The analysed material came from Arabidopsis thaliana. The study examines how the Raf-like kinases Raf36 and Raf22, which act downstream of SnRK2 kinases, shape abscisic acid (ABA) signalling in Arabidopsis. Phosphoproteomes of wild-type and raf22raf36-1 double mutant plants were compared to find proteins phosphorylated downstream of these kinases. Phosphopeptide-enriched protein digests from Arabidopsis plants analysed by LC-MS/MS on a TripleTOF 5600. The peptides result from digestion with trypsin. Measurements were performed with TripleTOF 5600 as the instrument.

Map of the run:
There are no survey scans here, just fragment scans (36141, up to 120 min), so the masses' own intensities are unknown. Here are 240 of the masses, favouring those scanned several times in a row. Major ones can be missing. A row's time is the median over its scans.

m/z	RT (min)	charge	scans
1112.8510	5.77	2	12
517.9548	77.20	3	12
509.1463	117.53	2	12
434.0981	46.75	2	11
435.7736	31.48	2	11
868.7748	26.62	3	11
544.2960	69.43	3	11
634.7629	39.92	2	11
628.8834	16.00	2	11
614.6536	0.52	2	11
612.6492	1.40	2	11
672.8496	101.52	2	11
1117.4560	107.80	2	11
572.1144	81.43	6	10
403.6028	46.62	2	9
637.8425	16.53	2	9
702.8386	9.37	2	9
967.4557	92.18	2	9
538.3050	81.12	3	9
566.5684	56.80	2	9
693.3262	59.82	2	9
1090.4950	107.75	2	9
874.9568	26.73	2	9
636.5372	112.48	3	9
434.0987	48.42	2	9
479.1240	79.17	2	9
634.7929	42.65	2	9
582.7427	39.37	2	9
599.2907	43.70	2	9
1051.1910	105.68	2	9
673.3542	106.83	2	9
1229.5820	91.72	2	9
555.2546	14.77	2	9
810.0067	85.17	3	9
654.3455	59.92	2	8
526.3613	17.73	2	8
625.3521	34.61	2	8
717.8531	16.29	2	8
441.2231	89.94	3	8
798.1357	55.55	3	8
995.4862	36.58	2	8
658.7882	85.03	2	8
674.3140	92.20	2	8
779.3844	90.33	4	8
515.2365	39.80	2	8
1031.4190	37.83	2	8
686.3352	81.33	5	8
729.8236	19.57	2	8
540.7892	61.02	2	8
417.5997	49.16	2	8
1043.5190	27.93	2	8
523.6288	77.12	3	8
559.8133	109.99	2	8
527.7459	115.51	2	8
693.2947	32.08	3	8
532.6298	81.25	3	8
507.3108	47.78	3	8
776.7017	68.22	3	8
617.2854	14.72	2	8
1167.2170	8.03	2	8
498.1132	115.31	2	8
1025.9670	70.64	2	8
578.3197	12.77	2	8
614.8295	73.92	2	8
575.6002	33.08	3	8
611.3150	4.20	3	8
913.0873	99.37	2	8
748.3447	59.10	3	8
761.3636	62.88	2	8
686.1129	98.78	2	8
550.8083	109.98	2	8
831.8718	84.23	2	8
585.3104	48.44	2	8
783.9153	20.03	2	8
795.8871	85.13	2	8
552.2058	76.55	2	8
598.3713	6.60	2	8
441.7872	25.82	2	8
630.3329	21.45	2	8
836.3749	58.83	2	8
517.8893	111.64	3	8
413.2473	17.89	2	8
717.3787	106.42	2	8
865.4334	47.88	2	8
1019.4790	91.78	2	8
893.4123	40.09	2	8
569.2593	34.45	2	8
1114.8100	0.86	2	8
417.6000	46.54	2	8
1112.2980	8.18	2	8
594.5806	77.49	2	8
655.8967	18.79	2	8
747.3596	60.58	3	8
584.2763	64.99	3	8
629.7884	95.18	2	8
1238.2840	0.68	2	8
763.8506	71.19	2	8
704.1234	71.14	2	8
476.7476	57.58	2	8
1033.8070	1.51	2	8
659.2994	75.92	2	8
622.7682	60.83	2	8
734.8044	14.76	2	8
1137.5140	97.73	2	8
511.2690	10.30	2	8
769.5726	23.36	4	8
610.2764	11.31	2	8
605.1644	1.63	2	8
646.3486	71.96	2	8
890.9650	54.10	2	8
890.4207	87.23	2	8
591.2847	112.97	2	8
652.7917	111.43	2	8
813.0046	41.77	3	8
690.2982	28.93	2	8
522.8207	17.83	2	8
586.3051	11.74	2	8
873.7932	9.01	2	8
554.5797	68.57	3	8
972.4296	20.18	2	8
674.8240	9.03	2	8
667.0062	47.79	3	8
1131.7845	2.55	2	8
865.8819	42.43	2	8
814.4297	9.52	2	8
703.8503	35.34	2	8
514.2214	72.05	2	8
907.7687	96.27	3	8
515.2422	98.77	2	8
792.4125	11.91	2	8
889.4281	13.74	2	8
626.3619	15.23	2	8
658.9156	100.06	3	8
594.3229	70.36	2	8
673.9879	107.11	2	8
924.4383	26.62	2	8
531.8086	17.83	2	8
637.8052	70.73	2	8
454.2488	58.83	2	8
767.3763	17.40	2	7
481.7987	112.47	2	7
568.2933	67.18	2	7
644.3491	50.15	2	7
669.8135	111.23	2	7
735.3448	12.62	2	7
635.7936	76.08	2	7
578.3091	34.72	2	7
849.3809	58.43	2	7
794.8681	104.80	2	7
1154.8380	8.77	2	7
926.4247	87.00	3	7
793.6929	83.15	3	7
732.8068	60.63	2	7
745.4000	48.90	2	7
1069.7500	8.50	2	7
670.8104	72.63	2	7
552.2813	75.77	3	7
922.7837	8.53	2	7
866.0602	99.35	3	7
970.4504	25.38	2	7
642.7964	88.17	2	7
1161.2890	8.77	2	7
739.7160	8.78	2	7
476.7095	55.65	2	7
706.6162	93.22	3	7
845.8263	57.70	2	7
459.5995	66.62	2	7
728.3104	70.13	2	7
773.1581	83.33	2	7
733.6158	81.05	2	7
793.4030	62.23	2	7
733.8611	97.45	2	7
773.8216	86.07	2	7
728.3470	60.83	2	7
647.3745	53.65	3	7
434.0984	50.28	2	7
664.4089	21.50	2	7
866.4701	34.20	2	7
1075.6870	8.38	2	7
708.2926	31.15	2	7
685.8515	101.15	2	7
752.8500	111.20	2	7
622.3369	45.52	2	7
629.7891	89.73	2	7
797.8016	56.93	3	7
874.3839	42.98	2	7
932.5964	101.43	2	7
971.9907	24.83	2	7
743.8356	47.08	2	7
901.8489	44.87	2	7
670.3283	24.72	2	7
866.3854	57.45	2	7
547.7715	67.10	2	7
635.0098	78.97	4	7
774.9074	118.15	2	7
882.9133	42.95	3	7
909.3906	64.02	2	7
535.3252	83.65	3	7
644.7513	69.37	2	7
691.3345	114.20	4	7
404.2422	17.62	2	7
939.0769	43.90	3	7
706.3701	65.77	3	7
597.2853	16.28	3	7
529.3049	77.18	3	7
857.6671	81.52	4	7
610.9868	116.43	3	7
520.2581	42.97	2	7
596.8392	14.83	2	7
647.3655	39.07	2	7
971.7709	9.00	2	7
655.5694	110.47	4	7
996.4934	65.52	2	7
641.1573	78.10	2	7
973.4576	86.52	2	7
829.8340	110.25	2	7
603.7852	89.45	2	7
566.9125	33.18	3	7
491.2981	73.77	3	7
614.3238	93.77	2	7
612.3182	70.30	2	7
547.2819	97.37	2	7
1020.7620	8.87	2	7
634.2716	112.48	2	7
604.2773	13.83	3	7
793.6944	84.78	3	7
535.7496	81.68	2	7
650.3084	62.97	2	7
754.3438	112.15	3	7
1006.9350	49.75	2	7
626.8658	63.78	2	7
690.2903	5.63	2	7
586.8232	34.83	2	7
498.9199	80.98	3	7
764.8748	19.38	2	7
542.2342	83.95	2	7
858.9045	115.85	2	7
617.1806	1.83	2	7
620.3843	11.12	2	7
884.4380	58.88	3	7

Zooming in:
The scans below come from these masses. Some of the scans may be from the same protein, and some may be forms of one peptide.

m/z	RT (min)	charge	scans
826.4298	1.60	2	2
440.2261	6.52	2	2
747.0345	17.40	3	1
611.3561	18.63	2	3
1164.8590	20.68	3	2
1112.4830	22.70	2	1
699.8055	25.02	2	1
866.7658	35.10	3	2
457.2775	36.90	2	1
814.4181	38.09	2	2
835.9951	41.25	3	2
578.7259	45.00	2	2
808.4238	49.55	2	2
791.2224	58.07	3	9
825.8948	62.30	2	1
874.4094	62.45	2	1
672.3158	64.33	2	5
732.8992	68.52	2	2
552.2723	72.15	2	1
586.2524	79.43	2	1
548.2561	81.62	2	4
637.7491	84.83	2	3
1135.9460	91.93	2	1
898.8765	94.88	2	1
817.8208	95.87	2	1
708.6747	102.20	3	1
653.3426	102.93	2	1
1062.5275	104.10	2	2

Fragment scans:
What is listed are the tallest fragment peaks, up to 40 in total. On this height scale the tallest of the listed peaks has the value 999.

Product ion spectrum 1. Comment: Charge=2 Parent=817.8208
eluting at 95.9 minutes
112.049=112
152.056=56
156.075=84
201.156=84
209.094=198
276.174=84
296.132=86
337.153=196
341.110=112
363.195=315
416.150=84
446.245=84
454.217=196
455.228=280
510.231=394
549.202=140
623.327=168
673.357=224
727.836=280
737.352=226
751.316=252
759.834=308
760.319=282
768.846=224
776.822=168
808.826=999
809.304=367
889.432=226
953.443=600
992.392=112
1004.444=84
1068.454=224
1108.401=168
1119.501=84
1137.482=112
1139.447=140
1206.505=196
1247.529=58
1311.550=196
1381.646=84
Peaks accounted for:
y(3) +STR	363.195
y(4) +M[Oxidation]	510.231
y(6) +NI	737.352
y(8) +SE	953.443
y(9) +D	1068.454
y(6)-CH4SO	673.357
y(8)-CH4SO	889.432
y(10)-H3PO4	1137.482
y(12)-H3PO4	1311.550
b(2)-NH3	209.094
precursor-H2O^2	808.826
precursor-NH3^2	809.304
Match: QPSSS[Phospho]DSENIM[Oxidation]STR
Est. probability: 70%
Other possibilities: QPS[Phospho]SSDSENIM[Oxidation]STR (prob. 15%); QPSS[Phospho]SDSENIM[Oxidation]STR (prob. 10%)
Protein: Putative extensin (At2g46630, Q9ZNU3)

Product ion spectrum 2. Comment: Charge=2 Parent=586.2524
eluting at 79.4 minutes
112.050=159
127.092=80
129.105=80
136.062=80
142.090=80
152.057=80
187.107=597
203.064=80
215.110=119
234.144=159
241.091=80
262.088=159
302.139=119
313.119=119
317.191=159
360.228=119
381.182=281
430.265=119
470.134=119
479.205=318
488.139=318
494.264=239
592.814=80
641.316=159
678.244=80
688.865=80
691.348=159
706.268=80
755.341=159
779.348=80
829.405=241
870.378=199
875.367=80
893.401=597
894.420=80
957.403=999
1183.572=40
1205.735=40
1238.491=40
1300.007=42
Peaks accounted for:
y(2) +SK	234.144
y(3) +M[Oxidation]	381.182
y(4) +I	494.264
y(6) +NM[Oxidation]	755.341
y(7) +D	870.378
y(8) +S	957.403
y(8)^2	479.205
b(3) +DVS	302.139
b(6) +DNM[Oxidation]	678.244
y(4)-CH4SO	430.265
y(6)-CH4SO	691.348
y(8)-CH4SO	893.401
a(2)	187.107
internal NM[Oxidation]	262.088
Match: DVSDNM[Oxidation]IM[Oxidation]SK
Est. probability: 99%
Protein: Succinate-semialdehyde dehydrogenase, mitochondrial (ALDH5F1, Q9SAK4)

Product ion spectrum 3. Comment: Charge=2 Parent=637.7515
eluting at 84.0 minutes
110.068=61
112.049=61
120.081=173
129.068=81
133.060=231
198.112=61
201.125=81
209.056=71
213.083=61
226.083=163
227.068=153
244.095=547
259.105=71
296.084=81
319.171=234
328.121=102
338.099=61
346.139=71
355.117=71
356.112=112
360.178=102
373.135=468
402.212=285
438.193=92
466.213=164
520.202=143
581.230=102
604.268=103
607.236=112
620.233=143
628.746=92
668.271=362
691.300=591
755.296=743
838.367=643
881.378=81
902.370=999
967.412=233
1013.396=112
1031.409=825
Peaks accounted for:
y(3) +GSR	319.171
y(4) +M[Oxidation]	466.213
y(5) +D	581.230
y(6) +S	668.271
y(7) +S	755.296
y(8) +F	902.370
y(9) +E	1031.409
b(2) +DQ	244.095
b(3) +E	373.135
b(4) +F	520.202
b(5) +S	607.236
y(4)-CH4SO	402.212
y(6)-CH4SO	604.268
y(7)-CH4SO	691.300
y(8)-CH4SO	838.367
y(9)-CH4SO	967.412
y(9)-H2O	1013.396
b(2)-H2O	226.083
b(2)-NH3	227.068
b(3)-NH3	356.112
precursor-H2O^2	628.746
immonium F	120.081
Match: DQEFSSDM[Oxidation]GSR
Est. probability: 99%
Protein: Puromycin-sensitive aminopeptidase (MPA1, Q8H0S9)

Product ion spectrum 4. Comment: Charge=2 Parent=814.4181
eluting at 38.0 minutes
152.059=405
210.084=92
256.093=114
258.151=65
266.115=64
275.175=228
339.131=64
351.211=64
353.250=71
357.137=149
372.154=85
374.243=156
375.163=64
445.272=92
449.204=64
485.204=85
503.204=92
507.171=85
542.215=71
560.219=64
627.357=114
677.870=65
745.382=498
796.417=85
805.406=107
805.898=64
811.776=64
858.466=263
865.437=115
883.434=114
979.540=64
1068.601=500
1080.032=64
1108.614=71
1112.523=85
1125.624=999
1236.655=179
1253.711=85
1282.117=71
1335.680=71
Peaks accounted for:
y(2) +QK	275.175
y(3) +V	374.243
y(4) +A	445.272
y(7) +NDA	745.382
y(8) +I	858.466
y(10) +PL	1068.601
y(11) +G	1125.624
y(12)^2 +Q	627.357
y(13)^2 +T	677.870
b(5)	503.204
b(11)	1112.523
y(11)-NH3	1108.614
y(12)-NH3	1236.655
b(3)-H2O	256.093
b(4)-H2O	357.137
b(5)-H2O	485.204
b(6)-H2O	542.215
b(9)-H2O	865.437
precursor-H2O^2	805.406
precursor-NH3^2	805.898
Match: DGTTQGPLINDAAVQK
Est. probability: 99%
Protein: Succinate-semialdehyde dehydrogenase, mitochondrial (ALDH5F1, Q9SAK4)

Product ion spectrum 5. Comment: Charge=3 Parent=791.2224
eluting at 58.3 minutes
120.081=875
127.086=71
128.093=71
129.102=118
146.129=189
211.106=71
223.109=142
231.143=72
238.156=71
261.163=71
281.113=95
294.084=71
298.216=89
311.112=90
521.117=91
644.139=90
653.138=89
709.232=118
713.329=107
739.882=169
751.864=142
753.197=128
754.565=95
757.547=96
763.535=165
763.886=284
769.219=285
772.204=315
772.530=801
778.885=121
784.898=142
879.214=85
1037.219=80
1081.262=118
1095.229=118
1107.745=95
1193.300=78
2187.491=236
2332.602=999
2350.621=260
Peaks accounted for: -
Match: unassigned

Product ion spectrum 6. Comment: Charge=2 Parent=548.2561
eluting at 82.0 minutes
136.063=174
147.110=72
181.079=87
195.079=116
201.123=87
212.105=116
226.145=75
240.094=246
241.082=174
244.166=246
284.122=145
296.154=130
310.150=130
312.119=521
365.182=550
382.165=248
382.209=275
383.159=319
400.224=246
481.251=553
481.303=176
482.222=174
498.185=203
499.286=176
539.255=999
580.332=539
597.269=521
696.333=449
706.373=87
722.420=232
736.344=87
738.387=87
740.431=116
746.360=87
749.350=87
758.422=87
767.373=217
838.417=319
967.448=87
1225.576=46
Peaks accounted for:
y(1) +K	147.110
y(2) +P	244.166
y(5) +VSS[Phospho]	597.269
y(6) +V	696.333
y(7) +A	767.373
y(8) +A	838.417
y(9) +E	967.448
y(4)-H3PO4	400.224
y(5)-H3PO4	499.286
y(7)-H2O	749.350
y(8)-H3PO4	740.431
b(2)-H2O	240.094
b(2)-NH3	241.082
b(3)-NH3	312.119
b(4)-H2O	382.165
b(4)-NH3	383.159
b(5)-NH3	482.222
precursor-H2O^2	539.255
Match: QEAAVVSS[Phospho]PK
Est. probability: 98%
Protein: Probable ADP-ribosylation factor GTPase-activating protein AGD9 (AGD9, Q9FIQ0)

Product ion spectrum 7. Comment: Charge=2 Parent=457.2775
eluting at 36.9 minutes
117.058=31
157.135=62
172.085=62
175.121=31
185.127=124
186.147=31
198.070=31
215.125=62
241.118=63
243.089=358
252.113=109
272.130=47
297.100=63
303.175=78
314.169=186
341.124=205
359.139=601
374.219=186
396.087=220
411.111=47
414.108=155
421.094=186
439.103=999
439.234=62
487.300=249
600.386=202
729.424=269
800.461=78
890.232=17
Peaks accounted for:
y(1) +R	175.121
y(3) +AG	303.175
y(4) +A	374.219
y(5) +I	487.300
y(6) +L	600.386
y(7) +E	729.424
y(8) +A	800.461
b(2) +LA	185.127
b(3) +E	314.169
a(2)	157.135
Match: LAELIAAGR
Est. probability: 99%
Protein: Large ribosomal subunit protein P2z (RPP2A, P51407) (or a close relative)

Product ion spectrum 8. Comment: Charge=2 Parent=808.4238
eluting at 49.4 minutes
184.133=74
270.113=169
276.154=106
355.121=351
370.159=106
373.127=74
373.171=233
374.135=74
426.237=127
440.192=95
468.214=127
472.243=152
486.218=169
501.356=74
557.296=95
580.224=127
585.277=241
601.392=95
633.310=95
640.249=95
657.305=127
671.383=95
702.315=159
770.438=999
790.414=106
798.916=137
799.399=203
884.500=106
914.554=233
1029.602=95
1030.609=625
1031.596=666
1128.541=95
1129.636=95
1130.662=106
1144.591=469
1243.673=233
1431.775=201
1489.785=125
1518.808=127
Peaks accounted for:
y(2) +EK	276.154
y(5) +LLV	601.392
y(8) +ALE	914.554
y(9) +D	1029.602
y(10) +D	1144.591
y(11) +V	1243.673
y(13) +TS	1431.775
y(14) +S	1518.808
b(4)	373.171
b(5) +V	472.243
b(11)	1128.541
Match: PSTSVDDALELLVEK
Est. probability: 99%
Protein: CBS domain-containing protein CBSX2, chloroplastic (CBSX2, Q9C5D0)

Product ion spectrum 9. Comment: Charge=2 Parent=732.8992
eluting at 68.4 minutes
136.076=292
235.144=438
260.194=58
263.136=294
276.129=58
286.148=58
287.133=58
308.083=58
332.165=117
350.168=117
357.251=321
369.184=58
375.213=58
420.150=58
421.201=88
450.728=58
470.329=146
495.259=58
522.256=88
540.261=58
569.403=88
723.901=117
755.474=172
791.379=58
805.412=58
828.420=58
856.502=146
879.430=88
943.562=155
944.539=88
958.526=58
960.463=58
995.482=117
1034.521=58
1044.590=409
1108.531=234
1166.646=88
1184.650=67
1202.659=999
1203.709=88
Peaks accounted for:
y(2) +IK	260.194
y(3) +P	357.251
y(4) +L	470.329
y(5) +V	569.403
y(7) +GE	755.474
y(8) +T	856.502
y(9) +S	943.562
y(10) +T	1044.590
y(12) +SA	1202.659
b(2) +YV	263.136
b(3) +S	350.168
b(4) +A	421.201
b(5) +T	522.256
b(10)	995.482
b(11) +L	1108.531
y(12)-H2O	1184.650
b(3)-H2O	332.165
a(2)	235.144
precursor-H2O^2	723.901
immonium Y	136.076
Match: YVSATSTGEVLPIK
Est. probability: 99%
Protein: Photosystem I reaction center subunit VI-1, chloroplastic (PSAH1, Q9SUI7)

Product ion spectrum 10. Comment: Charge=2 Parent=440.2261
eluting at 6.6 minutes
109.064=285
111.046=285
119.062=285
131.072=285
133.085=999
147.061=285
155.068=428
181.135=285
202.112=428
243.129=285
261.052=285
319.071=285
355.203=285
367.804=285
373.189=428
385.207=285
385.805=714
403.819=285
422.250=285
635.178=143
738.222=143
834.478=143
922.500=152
Peaks accounted for: -
Match: no confident match

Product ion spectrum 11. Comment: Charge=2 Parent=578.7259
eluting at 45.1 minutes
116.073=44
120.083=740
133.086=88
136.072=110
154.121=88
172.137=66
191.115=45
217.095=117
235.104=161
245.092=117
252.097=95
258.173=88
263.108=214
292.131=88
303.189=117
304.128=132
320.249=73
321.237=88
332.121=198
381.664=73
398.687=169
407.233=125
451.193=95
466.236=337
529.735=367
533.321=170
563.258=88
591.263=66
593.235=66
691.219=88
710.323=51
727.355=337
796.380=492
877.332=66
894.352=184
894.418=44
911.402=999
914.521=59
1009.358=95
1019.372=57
Peaks accounted for:
y(3) +YQR	466.236
y(5) +FN	727.355
y(6) +S[Phospho]	894.352
y(7) +D	1009.358
b(5)	691.219
y(4)-NH3	563.258
y(5)-NH3	710.323
y(6)-H3PO4	796.380
y(6)-NH3	877.332
y(6)-H3PO4^2	398.687
y(7)-H3PO4	911.402
b(2)-H2O	245.092
b(3)-H3PO4	332.121
b(5)-H3PO4	593.235
a(2)	235.104
precursor-H3PO4^2	529.735
internal YQ	292.131
immonium F	120.083
Match: FDS[Phospho]FNYQR
Est. probability: 99%
Protein: Calcium-binding EF hand family protein (AN1_LOCUS2300, A0A654ECX6)

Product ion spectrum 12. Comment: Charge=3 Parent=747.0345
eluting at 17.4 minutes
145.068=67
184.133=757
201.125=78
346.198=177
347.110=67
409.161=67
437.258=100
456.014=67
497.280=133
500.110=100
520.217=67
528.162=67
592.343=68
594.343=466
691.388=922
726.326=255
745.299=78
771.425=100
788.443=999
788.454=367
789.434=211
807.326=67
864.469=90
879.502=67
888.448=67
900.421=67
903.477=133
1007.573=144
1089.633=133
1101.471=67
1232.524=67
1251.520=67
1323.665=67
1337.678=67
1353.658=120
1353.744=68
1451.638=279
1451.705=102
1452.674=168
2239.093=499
Peaks accounted for:
y(4)	497.280
y(5) +P	594.343
y(6) +P	691.388
y(6)^2	346.198
y(7) +P	788.443
y(8) +D	903.477
b(2) +LS	201.125
b(14)	1451.638
b(14)^2	726.326
y(7)-NH3	771.425
b(8)-H2O	888.448
b(9)-H3PO4	879.502
b(10)-H3PO4	1007.573
b(14)-H3PO4	1353.658
precursor	2239.093
Match: LSS[Phospho]IARPTAQGSSDPPPPQPR
Est. probability: 75%
Other possibilities: LSSIARPT[Phospho]AQGSSDPPPPQPR (prob. 5%); LS[Phospho]SIARPTAQGSSDPPPPQPR (prob. 5%)
Protein: Putative extensin (At2g46630, Q9ZNU3)

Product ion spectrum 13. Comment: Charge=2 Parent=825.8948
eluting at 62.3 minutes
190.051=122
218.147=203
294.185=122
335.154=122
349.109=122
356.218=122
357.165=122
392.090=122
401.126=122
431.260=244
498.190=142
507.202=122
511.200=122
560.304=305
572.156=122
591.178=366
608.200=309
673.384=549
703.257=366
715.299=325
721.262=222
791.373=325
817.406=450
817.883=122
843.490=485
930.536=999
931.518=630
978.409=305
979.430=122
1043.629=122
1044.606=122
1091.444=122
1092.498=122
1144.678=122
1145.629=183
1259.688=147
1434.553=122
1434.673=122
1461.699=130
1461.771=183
Peaks accounted for:
y(2) +AK	218.147
y(4) +NV	431.260
y(5) +E	560.304
y(6) +L	673.384
y(8) +GL	843.490
y(9) +S	930.536
y(10) +L	1043.629
y(11) +T	1144.678
y(12) +D	1259.688
y(14) +DS	1461.771
b(1) +[Acetyl]-M[Oxidation]	190.051
b(6)	721.262
b(9) +SGL	978.409
b(6)-H2O	703.257
internal LLE	356.218
Match: [Acetyl]-M[Oxidation]DSDTLSGLLENVAK
Est. probability: 99%
Protein: Oxalate--CoA ligase (AAE3, Q9SMT7)

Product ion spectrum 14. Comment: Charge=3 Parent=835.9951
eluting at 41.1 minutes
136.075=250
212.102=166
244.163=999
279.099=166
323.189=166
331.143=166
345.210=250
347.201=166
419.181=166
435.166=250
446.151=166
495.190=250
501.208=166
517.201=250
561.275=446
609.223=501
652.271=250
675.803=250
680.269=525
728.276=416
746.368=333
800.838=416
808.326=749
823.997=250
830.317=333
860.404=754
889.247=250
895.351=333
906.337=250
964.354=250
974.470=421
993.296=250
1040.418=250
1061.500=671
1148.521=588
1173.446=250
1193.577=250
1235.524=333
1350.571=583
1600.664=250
Peaks accounted for:
y(2) +PK	244.163
y(3) +T	345.210
y(7)	746.368
y(8) +N	860.404
y(9) +N	974.470
y(10) +S	1061.500
y(11) +S	1148.521
y(13) +DS	1350.571
y(13)^2	675.803
y(15) +SY	1600.664
y(15)^2	800.838
b(2) +YD	279.099
b(4)-H3PO4	495.190
b(5)-H3PO4	609.223
b(6)-H3PO4	680.269
b(7)-H3PO4	808.326
b(8)-H3PO4	895.351
b(10)-H3PO4	1173.446
precursor-NH3^3	830.317
immonium Y	136.075
Match: YDS[Phospho]FNAQSYDSSSNNNASETPK
Est. probability: 99%
Protein: Calcium-binding EF hand family protein (AN1_LOCUS2300, A0A654ECX6)

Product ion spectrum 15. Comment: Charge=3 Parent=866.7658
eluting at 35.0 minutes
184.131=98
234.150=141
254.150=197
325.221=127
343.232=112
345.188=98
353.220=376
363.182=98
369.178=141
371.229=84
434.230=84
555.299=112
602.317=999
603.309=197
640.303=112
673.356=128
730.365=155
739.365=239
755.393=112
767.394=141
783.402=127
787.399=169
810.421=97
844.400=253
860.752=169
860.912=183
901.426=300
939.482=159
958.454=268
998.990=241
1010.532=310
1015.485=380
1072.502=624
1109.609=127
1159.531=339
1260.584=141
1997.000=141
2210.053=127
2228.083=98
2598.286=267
Peaks accounted for:
y(3) +ESK	363.182
y(4) +A	434.230
y(6) +PA	602.317
y(7) +A	673.356
y(8) +G	730.365
y(9) +G	787.399
y(10) +G	844.400
y(11) +G	901.426
y(12) +G	958.454
y(13) +G	1015.485
y(14) +G	1072.502
y(15) +S	1159.531
y(16) +T	1260.584
y(29)	2228.083
b(4)	371.229
b(10)	783.402
b(12) +GV	939.482
b(13) +A	1010.532
b(14) +V	1109.609
b(27)	1997.000
y(29)-H2O	2210.053
b(3)-H2O	254.150
b(4)-H2O	353.220
a(4)	343.232
precursor-H2O^3	860.752
precursor	2598.286
internal PAAE	369.178
Match: LASVPSGGGGGVAVASATSGGGGGGGAPAAESK
Est. probability: 99%
Protein: Large ribosomal subunit protein P2z (RPP2A, P51407)

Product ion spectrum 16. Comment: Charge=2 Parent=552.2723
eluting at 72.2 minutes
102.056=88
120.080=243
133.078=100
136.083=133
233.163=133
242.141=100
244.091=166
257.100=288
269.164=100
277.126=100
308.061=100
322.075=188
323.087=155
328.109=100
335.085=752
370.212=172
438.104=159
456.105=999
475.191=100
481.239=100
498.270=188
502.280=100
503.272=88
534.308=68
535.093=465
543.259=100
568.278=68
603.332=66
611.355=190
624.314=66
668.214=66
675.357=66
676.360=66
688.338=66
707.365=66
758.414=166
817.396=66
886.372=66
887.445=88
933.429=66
Peaks accounted for:
y(2) +LH	269.164
y(3) +T	370.212
y(4) +Q	498.270
y(5) +L	611.355
y(6) +F	758.414
y(7) +E	887.445
y(4)-NH3	481.239
b(3)-H2O	328.109
b(4)-H2O	475.191
a(1)	102.056
precursor-H2O^2	543.259
immonium F	120.080
Match: ESEFLQTLH
Est. probability: 99%
Protein: ATP sulfurylase 1, chloroplastic (APS1, Q9LIK9) (or a close relative)

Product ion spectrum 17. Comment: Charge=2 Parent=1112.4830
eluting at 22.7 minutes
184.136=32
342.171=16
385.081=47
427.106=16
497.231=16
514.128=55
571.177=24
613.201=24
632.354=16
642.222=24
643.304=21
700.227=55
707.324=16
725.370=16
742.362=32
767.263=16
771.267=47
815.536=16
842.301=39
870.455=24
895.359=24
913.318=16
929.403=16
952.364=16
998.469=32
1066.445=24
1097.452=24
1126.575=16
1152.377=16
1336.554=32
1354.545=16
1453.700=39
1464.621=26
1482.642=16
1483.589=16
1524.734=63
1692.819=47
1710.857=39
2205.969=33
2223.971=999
Peaks accounted for:
y(2) +SC[Glutathione]	514.128
y(3) +V	613.201
y(4) +S	700.227
y(5) +A	771.267
y(6) +A	842.301
y(11)	1354.545
b(6)	643.304
b(7) +V	742.362
b(14)	1453.700
b(15) +A	1524.734
b(17) +SV	1710.857
y(8)-H2O	952.364
b(5)-H2O	497.231
b(17)-H2O	1692.819
precursor	2223.971
Match: SLEANQVQQQQGAAASVSC[Glutathione]
Est. probability: 40%
Protein: Methyl-CpG-binding domain-containing protein 10 (MBD10, Q9XI36), if the peptide is right

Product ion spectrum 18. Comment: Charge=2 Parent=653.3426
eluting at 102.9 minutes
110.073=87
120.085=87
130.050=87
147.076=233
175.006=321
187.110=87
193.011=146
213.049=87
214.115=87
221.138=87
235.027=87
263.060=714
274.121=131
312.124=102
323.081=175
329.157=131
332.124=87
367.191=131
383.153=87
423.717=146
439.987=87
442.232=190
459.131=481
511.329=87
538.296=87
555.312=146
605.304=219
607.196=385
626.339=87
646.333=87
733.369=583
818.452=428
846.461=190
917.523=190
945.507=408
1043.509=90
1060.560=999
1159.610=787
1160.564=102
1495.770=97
Peaks accounted for:
y(1) +Q	147.076
b(3) +RGD	329.157
b(5) +LY	605.304
b(6) +Q	733.369
b(6)^2	367.191
b(7) +L	846.461
b(8) +V	945.507
b(9) +D	1060.560
b(10) +V	1159.610
y(1)-NH3	130.050
y(4)-H2O	442.232
y(5)-H2O	555.312
b(9)-NH3	1043.509
a(7)	818.452
a(8)	917.523
Match: RGDLYQLVDVQ
Est. probability: 99%
Protein: Omega-amidase, chloroplastic (NLP3, Q8RUF8)

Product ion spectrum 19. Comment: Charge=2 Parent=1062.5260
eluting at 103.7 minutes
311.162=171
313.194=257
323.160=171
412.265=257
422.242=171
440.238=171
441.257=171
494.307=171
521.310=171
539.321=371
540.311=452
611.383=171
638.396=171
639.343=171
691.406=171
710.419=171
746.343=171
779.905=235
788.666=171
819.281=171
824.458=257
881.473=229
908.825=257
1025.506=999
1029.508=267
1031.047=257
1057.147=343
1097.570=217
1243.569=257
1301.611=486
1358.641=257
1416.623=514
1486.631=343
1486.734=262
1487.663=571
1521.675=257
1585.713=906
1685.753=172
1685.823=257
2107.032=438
Peaks accounted for:
y(9)	1025.506
y(11) +M[Oxidation]A	1243.569
y(15)	1585.713
b(6)	539.321
b(7) +V	638.396
b(9) +AD	824.458
b(10) +G	881.473
b(5)-H2O	422.242
b(6)-H2O	521.310
b(8)-H2O	691.406
Match: VSGPVVVADGM[Oxidation]AGAAM[Oxidation]YELVR
Est. probability: 90%
Protein: V-type proton ATPase catalytic subunit A (VHA-A, O23654)

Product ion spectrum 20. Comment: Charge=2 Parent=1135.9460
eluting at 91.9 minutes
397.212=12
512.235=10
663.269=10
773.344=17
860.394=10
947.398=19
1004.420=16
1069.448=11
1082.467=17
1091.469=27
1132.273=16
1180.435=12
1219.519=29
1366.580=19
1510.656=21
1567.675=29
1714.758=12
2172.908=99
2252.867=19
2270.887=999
Peaks accounted for:
y(3) +SYK	397.212
y(4) +D	512.235
y(6) +NF	773.344
y(7) +S	860.394
y(8) +S	947.398
y(9) +G	1004.420
y(10) +S	1091.469
y(11) +Q	1219.519
y(12) +F	1366.580
y(14) +GS	1510.656
y(15) +G	1567.675
y(16) +F	1714.758
b(12)	1180.435
b(8)-H3PO4	663.269
b(12)-H3PO4	1082.467
precursor	2270.887
Match: S[Phospho]GSSASFGGSFQSGSSNFDSYK
Est. probability: 40%
Other possibilities: SGSS[Phospho]ASFGGSFQSGSSNFDSYK (prob. 20%); SGSSAS[Phospho]FGGSFQSGSSNFDSYK (prob. 20%); SGS[Phospho]SASFGGSFQSGSSNFDSYK (prob. 20%)
Protein: Clathrin interactor EPSIN 1 (EPSIN1, Q8VY07)

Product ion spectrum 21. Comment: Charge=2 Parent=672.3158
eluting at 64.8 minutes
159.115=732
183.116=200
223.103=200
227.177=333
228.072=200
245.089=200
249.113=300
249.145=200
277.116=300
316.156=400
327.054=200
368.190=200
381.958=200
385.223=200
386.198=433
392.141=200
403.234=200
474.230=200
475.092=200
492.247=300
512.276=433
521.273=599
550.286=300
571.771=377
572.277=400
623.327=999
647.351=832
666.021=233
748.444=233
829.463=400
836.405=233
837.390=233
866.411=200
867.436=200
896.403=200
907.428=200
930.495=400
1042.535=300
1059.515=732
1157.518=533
Peaks accounted for:
y(3) +QQK	403.234
y(5) +PF	647.351
y(9)	1157.518
b(3) +SVE	316.156
y(3)-NH3	386.198
y(7)-H3PO4	829.463
y(8)-H3PO4	930.495
b(5)-H2O	512.276
a(2)	159.115
precursor-H3PO4^2	623.327
Match: SVETLS[Phospho]PFQQK
Est. probability: 90%
Protein: 6-phosphofructo-2-kinase/fructose-2,6-bisphosphatase (FKFBP, Q9MB58)

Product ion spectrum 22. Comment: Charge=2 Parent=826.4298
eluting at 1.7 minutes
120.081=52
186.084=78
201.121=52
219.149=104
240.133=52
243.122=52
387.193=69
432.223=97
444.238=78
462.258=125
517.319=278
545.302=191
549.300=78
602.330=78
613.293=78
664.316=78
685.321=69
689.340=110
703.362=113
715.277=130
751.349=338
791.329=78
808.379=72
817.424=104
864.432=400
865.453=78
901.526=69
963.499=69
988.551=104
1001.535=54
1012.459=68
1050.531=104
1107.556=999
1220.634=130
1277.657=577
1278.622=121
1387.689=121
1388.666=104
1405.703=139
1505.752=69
Peaks accounted for:
y(4)	462.258
y(6) +DS	664.316
y(7) +S	751.349
y(8) +L	864.432
y(9) +V	963.499
y(10) +S	1050.531
y(11) +G	1107.556
y(12) +L	1220.634
y(14) +QG	1405.703
y(14)^2	703.362
b(4)	432.223
b(5) +L	545.302
b(6) +G	602.330
b(9) +SVL	901.526
b(10) +S	988.551
b(15)	1505.752
y(14)-H2O	1387.689
a(2)	219.149
precursor-H2O^2	817.424
immonium F	120.081
Match: FVQGLGSVLSDSSLDK
Est. probability: 99%
Protein: Puromycin-sensitive aminopeptidase (MPA1, Q8H0S9)

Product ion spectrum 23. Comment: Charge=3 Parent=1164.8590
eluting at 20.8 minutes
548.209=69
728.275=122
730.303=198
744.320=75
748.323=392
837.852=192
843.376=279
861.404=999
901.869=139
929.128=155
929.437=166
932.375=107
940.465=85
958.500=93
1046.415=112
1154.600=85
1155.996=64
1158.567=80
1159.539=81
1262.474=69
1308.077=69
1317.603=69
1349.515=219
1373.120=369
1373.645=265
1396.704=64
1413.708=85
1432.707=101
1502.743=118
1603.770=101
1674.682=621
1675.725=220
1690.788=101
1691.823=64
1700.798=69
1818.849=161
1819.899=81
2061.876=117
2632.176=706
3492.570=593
Peaks accounted for:
y(6)	728.275
y(8) +GF	932.375
y(9) +N	1046.415
y(11) +SE	1262.474
y(12) +S	1349.515
y(15) +PVE	1674.682
y(15)^2	837.852
y(16)^2 +Q	901.869
y(19) +ATS	2061.876
y(25)	2632.176
y(26)^2 +L	1373.120
b(5)	548.209
b(7) +TV	748.323
b(8) +L	861.404
b(11) +PSL	1158.567
b(15)	1502.743
b(16) +T	1603.770
b(17) +S	1690.788
b(18) +Q	1818.849
y(25)-NH3^2	1308.077
b(7)-H2O	730.303
b(8)-H2O	843.376
b(14)-H2O	1413.708
precursor	3492.570
Match: AM[Oxidation]AEETVLPSLSSVATSQPVESSENGFTSES[Phospho]PK
Est. probability: 65%
Other possibilities: AM[Oxidation]AEETVLPSLSSVATSQPVESSENGFTS[Phospho]ESPK (prob. 15%); AM[Oxidation]AEETVLPSLSSVATSQPVESSENGFT[Phospho]SESPK (prob. 10%)
Protein: Probable ADP-ribosylation factor GTPase-activating protein AGD9 (AGD9, Q9FIQ0)

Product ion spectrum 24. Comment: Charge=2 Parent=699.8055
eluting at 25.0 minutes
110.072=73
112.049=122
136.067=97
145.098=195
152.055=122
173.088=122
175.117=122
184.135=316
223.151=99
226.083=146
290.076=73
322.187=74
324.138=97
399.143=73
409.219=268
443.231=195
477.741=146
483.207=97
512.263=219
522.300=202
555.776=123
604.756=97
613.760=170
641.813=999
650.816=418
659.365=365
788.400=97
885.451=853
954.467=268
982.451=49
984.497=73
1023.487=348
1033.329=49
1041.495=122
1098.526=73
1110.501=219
Peaks accounted for:
y(1) +R	175.117
y(2) +F	322.187
y(3) +S	409.219
y(4) +L	522.300
y(5) +H	659.365
y(6) +E	788.400
y(7) +P	885.451
y(7)^2	443.231
y(10)^2 +SSS[Phospho]	613.760
b(2) +TA	173.088
y(8)-H3PO4	954.467
y(8)-H3PO4^2	477.741
y(9)-H3PO4	1041.495
y(10)-H2O^2	604.756
a(2)	145.098
precursor-H3PO4^2	650.816
immonium H	110.072
Match: TASSS[Phospho]PEHLSFR
Est. probability: 99%
Protein: Uncharacterized protein F14P22.230 (F14P22.230, Q9M2F3)

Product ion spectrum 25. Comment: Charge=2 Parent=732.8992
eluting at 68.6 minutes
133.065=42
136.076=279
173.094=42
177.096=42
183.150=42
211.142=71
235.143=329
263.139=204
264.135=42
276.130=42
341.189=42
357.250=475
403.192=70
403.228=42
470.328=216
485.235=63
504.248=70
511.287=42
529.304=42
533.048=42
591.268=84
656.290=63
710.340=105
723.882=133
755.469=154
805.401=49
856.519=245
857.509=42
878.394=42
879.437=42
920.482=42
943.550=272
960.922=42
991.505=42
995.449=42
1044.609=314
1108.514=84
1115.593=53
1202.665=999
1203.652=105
Same precursor as scan 9 and at about the same time. Shared peaks include scan 9's b(2), y(3), y(4), y(7), y(8), y(9), y(10) and y(12).
Peaks accounted for:
y(3) +PIK	357.250
y(4) +L	470.328
y(7) +GEV	755.469
y(8) +T	856.519
y(9) +S	943.550
y(10) +T	1044.609
y(12) +SA	1202.665
b(2) +YV	263.139
b(7)	710.340
b(10) +GEV	995.449
b(4)-H2O	403.192
b(5)-H2O	504.248
b(6)-H2O	591.268
b(9)-H2O	878.394
a(2)	235.143
precursor-H2O^2	723.882
internal AT	173.094
immonium Y	136.076
Match: YVSATSTGEVLPIK
Est. probability: 99%
Protein: Photosystem I reaction center subunit VI-1, chloroplastic (PSAH1, Q9SUI7)

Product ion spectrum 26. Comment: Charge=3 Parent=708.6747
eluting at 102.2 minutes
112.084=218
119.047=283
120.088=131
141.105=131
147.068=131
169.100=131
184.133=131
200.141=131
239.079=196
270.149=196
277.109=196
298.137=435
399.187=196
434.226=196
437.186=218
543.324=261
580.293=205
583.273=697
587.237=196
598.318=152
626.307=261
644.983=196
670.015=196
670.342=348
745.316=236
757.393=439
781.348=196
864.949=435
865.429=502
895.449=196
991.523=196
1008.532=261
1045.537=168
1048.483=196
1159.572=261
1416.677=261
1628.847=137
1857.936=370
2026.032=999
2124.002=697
Peaks accounted for:
y(5)	583.273
y(10)	1159.572
y(10)^2	580.293
y(13)^2 +ILQ	757.393
y(15)^2 +TN	864.949
y(16) +E	1857.936
b(2)-H3PO4	169.100
b(3)-H3PO4	298.137
b(4)-H3PO4	399.187
b(6)-H3PO4	626.307
a(2)	239.079
precursor	2124.002
Match: S[Phospho]VETNILQSLM[Oxidation]TKPDHSK
Est. probability: 90%
Protein: Uncharacterized protein (A0MDW2)

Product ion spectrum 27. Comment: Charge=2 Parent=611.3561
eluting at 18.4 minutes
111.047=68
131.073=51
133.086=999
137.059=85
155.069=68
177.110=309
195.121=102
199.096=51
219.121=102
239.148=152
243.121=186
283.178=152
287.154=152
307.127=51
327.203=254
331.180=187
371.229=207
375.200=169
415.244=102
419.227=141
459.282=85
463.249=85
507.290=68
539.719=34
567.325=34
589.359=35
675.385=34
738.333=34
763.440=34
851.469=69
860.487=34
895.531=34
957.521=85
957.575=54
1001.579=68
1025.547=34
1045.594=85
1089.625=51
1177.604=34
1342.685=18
Peaks accounted for: -
Match: none found

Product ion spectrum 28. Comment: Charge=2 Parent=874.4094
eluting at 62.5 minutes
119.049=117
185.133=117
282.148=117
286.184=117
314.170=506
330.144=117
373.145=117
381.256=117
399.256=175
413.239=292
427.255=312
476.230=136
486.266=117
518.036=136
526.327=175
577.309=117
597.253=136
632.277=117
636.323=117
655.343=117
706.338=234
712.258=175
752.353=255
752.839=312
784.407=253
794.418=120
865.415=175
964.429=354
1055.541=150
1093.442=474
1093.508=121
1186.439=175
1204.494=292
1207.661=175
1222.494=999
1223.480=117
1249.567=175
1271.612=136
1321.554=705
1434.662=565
Peaks accounted for:
y(4)	476.230
y(6) +ET	706.338
y(8) +EE	964.429
y(9) +E	1093.442
y(10) +E	1222.494
y(11) +V	1321.554
y(12) +L	1434.662
b(3) +LAE	314.170
b(4) +L	427.255
b(5) +V	526.327
b(7) +EE	784.407
y(10)-H2O	1204.494
precursor-H2O^2	865.415
internal AELV	413.239
Match: LAELVEEEEETEEAK
Est. probability: 99%
Protein: Eukaryotic translation initiation factor 3 subunit C (TIF3C1, O49160)

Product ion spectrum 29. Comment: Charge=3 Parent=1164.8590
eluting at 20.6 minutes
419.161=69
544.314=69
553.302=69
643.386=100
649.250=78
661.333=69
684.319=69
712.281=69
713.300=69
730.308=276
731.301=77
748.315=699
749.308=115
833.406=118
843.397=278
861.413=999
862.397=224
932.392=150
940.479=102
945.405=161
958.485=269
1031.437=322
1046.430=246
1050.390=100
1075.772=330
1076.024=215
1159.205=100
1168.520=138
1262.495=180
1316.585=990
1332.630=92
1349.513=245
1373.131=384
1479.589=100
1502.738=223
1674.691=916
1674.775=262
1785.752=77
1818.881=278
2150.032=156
Peaks accounted for:
y(9)	1046.430
y(11) +SE	1262.495
y(12) +S	1349.513
y(15) +PVE	1674.691
y(17)^2 +SQ	945.405
y(19)^2 +AT	1031.437
y(25)^2	1316.585
y(26)^2 +L	1373.131
b(4)	419.161
b(6) +ET	649.250
b(7) +V	748.315
b(8) +L	861.413
b(13)	1332.630
b(15) +VA	1502.738
b(18) +TSQ	1818.881
b(7)-CH4SO	684.319
b(7)-H2O	730.308
b(8)-H2O	843.397
a(8)	833.406
Match: AM[Oxidation]AEETVLPSLSSVATSQPVESSENGFTSES[Phospho]PK
Est. probability: 60%
Other possibilities: AM[Oxidation]AEETVLPSLSSVATSQPVESSENGFTS[Phospho]ESPK (prob. 20%); AM[Oxidation]AEETVLPSLSSVATSQPVESSENGFT[Phospho]SESPK (prob. 10%)
Protein: Probable ADP-ribosylation factor GTPase-activating protein AGD9 (AGD9, Q9FIQ0)

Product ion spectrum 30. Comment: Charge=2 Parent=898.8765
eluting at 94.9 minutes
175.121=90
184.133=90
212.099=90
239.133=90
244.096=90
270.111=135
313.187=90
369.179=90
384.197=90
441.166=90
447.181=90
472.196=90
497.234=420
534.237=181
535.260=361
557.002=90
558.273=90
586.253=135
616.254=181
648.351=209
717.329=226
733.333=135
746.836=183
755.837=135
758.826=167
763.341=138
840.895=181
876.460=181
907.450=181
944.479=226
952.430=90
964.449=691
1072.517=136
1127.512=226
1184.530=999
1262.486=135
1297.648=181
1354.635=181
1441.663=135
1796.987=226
Peaks accounted for:
y(1) +R	175.121
y(4) +SSW	535.260
y(5) +I	648.351
y(9)	964.449
y(10) +Y	1127.512
y(11) +G	1184.530
y(13) +GI	1354.635
y(14) +S	1441.663
b(13)	1262.486
y(15)-H2O^2	755.837
Match: T[Phospho]SSSGIGYGGSDISSWR
Est. probability: 35%
Other possibilities: TS[Phospho]SSGIGYGGSDISSWR (prob. 30%); TSS[Phospho]SGIGYGGSDISSWR (prob. 25%); TSSS[Phospho]GIGYGGSDISSWR (prob. 10%)
Protein: U-box domain-containing protein 51 (PUB51, Q9FKG5)

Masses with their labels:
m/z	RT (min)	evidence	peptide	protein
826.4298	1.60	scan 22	FVQGLGSVLSDSSLDK	MPA1
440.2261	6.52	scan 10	unlabelled	-
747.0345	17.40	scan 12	LSS[Phospho]IARPTAQGSSDPPPPQPR (site uncertain)	Putative extensin (Q9ZNU3)
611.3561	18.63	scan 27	unlabelled	-
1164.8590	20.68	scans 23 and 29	AM[Oxidation]AEETVLPSLSSVATSQPVESSENGFTSES[Phospho]PK (site uncertain)	AGD9
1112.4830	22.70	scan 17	SLEANQVQQQQGAAASVSC[Glutathione] (only a guess)	MBD10, if the peptide is right
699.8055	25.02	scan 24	TASSS[Phospho]PEHLSFR	F14P22.230
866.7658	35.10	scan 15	LASVPSGGGGGVAVASATSGGGGGGGAPAAESK	RPP2A
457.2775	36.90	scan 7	LAELIAAGR	RPP2A (or a close relative)
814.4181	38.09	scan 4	DGTTQGPLINDAAVQK	ALDH5F1
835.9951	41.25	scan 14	YDS[Phospho]FNAQSYDSSSNNNASETPK	Calcium-binding EF hand family protein (A0A654ECX6)
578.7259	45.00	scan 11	FDS[Phospho]FNYQR	Calcium-binding EF hand family protein (A0A654ECX6)
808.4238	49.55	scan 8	PSTSVDDALELLVEK	CBSX2
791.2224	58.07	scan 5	unlabelled	-
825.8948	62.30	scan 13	[Acetyl]-M[Oxidation]DSDTLSGLLENVAK	AAE3
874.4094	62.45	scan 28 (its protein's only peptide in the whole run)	LAELVEEEEETEEAK	TIF3C1 (rests on one peptide)
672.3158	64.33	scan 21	SVETLS[Phospho]PFQQK	FKFBP
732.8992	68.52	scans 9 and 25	YVSATSTGEVLPIK	PSAH1
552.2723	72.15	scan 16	ESEFLQTLH	APS1 (or a close relative)
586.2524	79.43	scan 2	DVSDNM[Oxidation]IM[Oxidation]SK	ALDH5F1
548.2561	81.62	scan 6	QEAAVVSS[Phospho]PK	AGD9
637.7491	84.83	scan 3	DQEFSSDM[Oxidation]GSR	MPA1
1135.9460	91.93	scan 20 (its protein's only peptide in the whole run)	S[Phospho]GSSASFGGSFQSGSSNFDSYK (site uncertain)	EPSIN1 (rests on one peptide)
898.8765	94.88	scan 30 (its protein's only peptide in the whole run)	T[Phospho]SSSGIGYGGSDISSWR (site uncertain)	PUB51 (rests on one peptide)
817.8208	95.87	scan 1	QPSSS[Phospho]DSENIM[Oxidation]STR (site uncertain)	Putative extensin (Q9ZNU3)
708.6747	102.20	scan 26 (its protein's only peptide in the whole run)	S[Phospho]VETNILQSLM[Oxidation]TKPDHSK	Uncharacterized protein (A0MDW2) (rests on one peptide)
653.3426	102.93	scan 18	RGDLYQLVDVQ	NLP3
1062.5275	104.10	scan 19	VSGPVVVADGM[Oxidation]AGAAM[Oxidation]YELVR	VHA-A

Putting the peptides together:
- Scans 1 and 12: 2 peptides of Putative extensin (At2g46630, Q9ZNU3). These scans cover residues 10-30 and 250-263 of its 394 residues.
- Scans 2 and 4: 2 peptides of Succinate-semialdehyde dehydrogenase, mitochondrial (ALDH5F1, Q9SAK4). These scans cover residues 366-381 and 417-426 of its 528 residues.
- Scans 3 and 22: 2 peptides of Puromycin-sensitive aminopeptidase (MPA1, Q8H0S9). These scans cover residues 331-341 and 607-622 of its 883 residues.
- Scans 6, 23 and 29: 2 peptides of Probable ADP-ribosylation factor GTPase-activating protein AGD9 (AGD9, Q9FIQ0). These scans cover residues 124-156 and 162-171 of its 402 residues.
- Scans 7 and 15: 2 peptides of Large ribosomal subunit protein P2z (RPP2A, P51407). These scans cover residues 51-59 and 62-94 of its 115 residues. 1 of the peptides could also come from a close relative.
- Scans 11 and 14: 2 peptides of Calcium-binding EF hand family protein (AN1_LOCUS2300, A0A654ECX6). These scans cover residues 1165-1194 of its 1248 residues.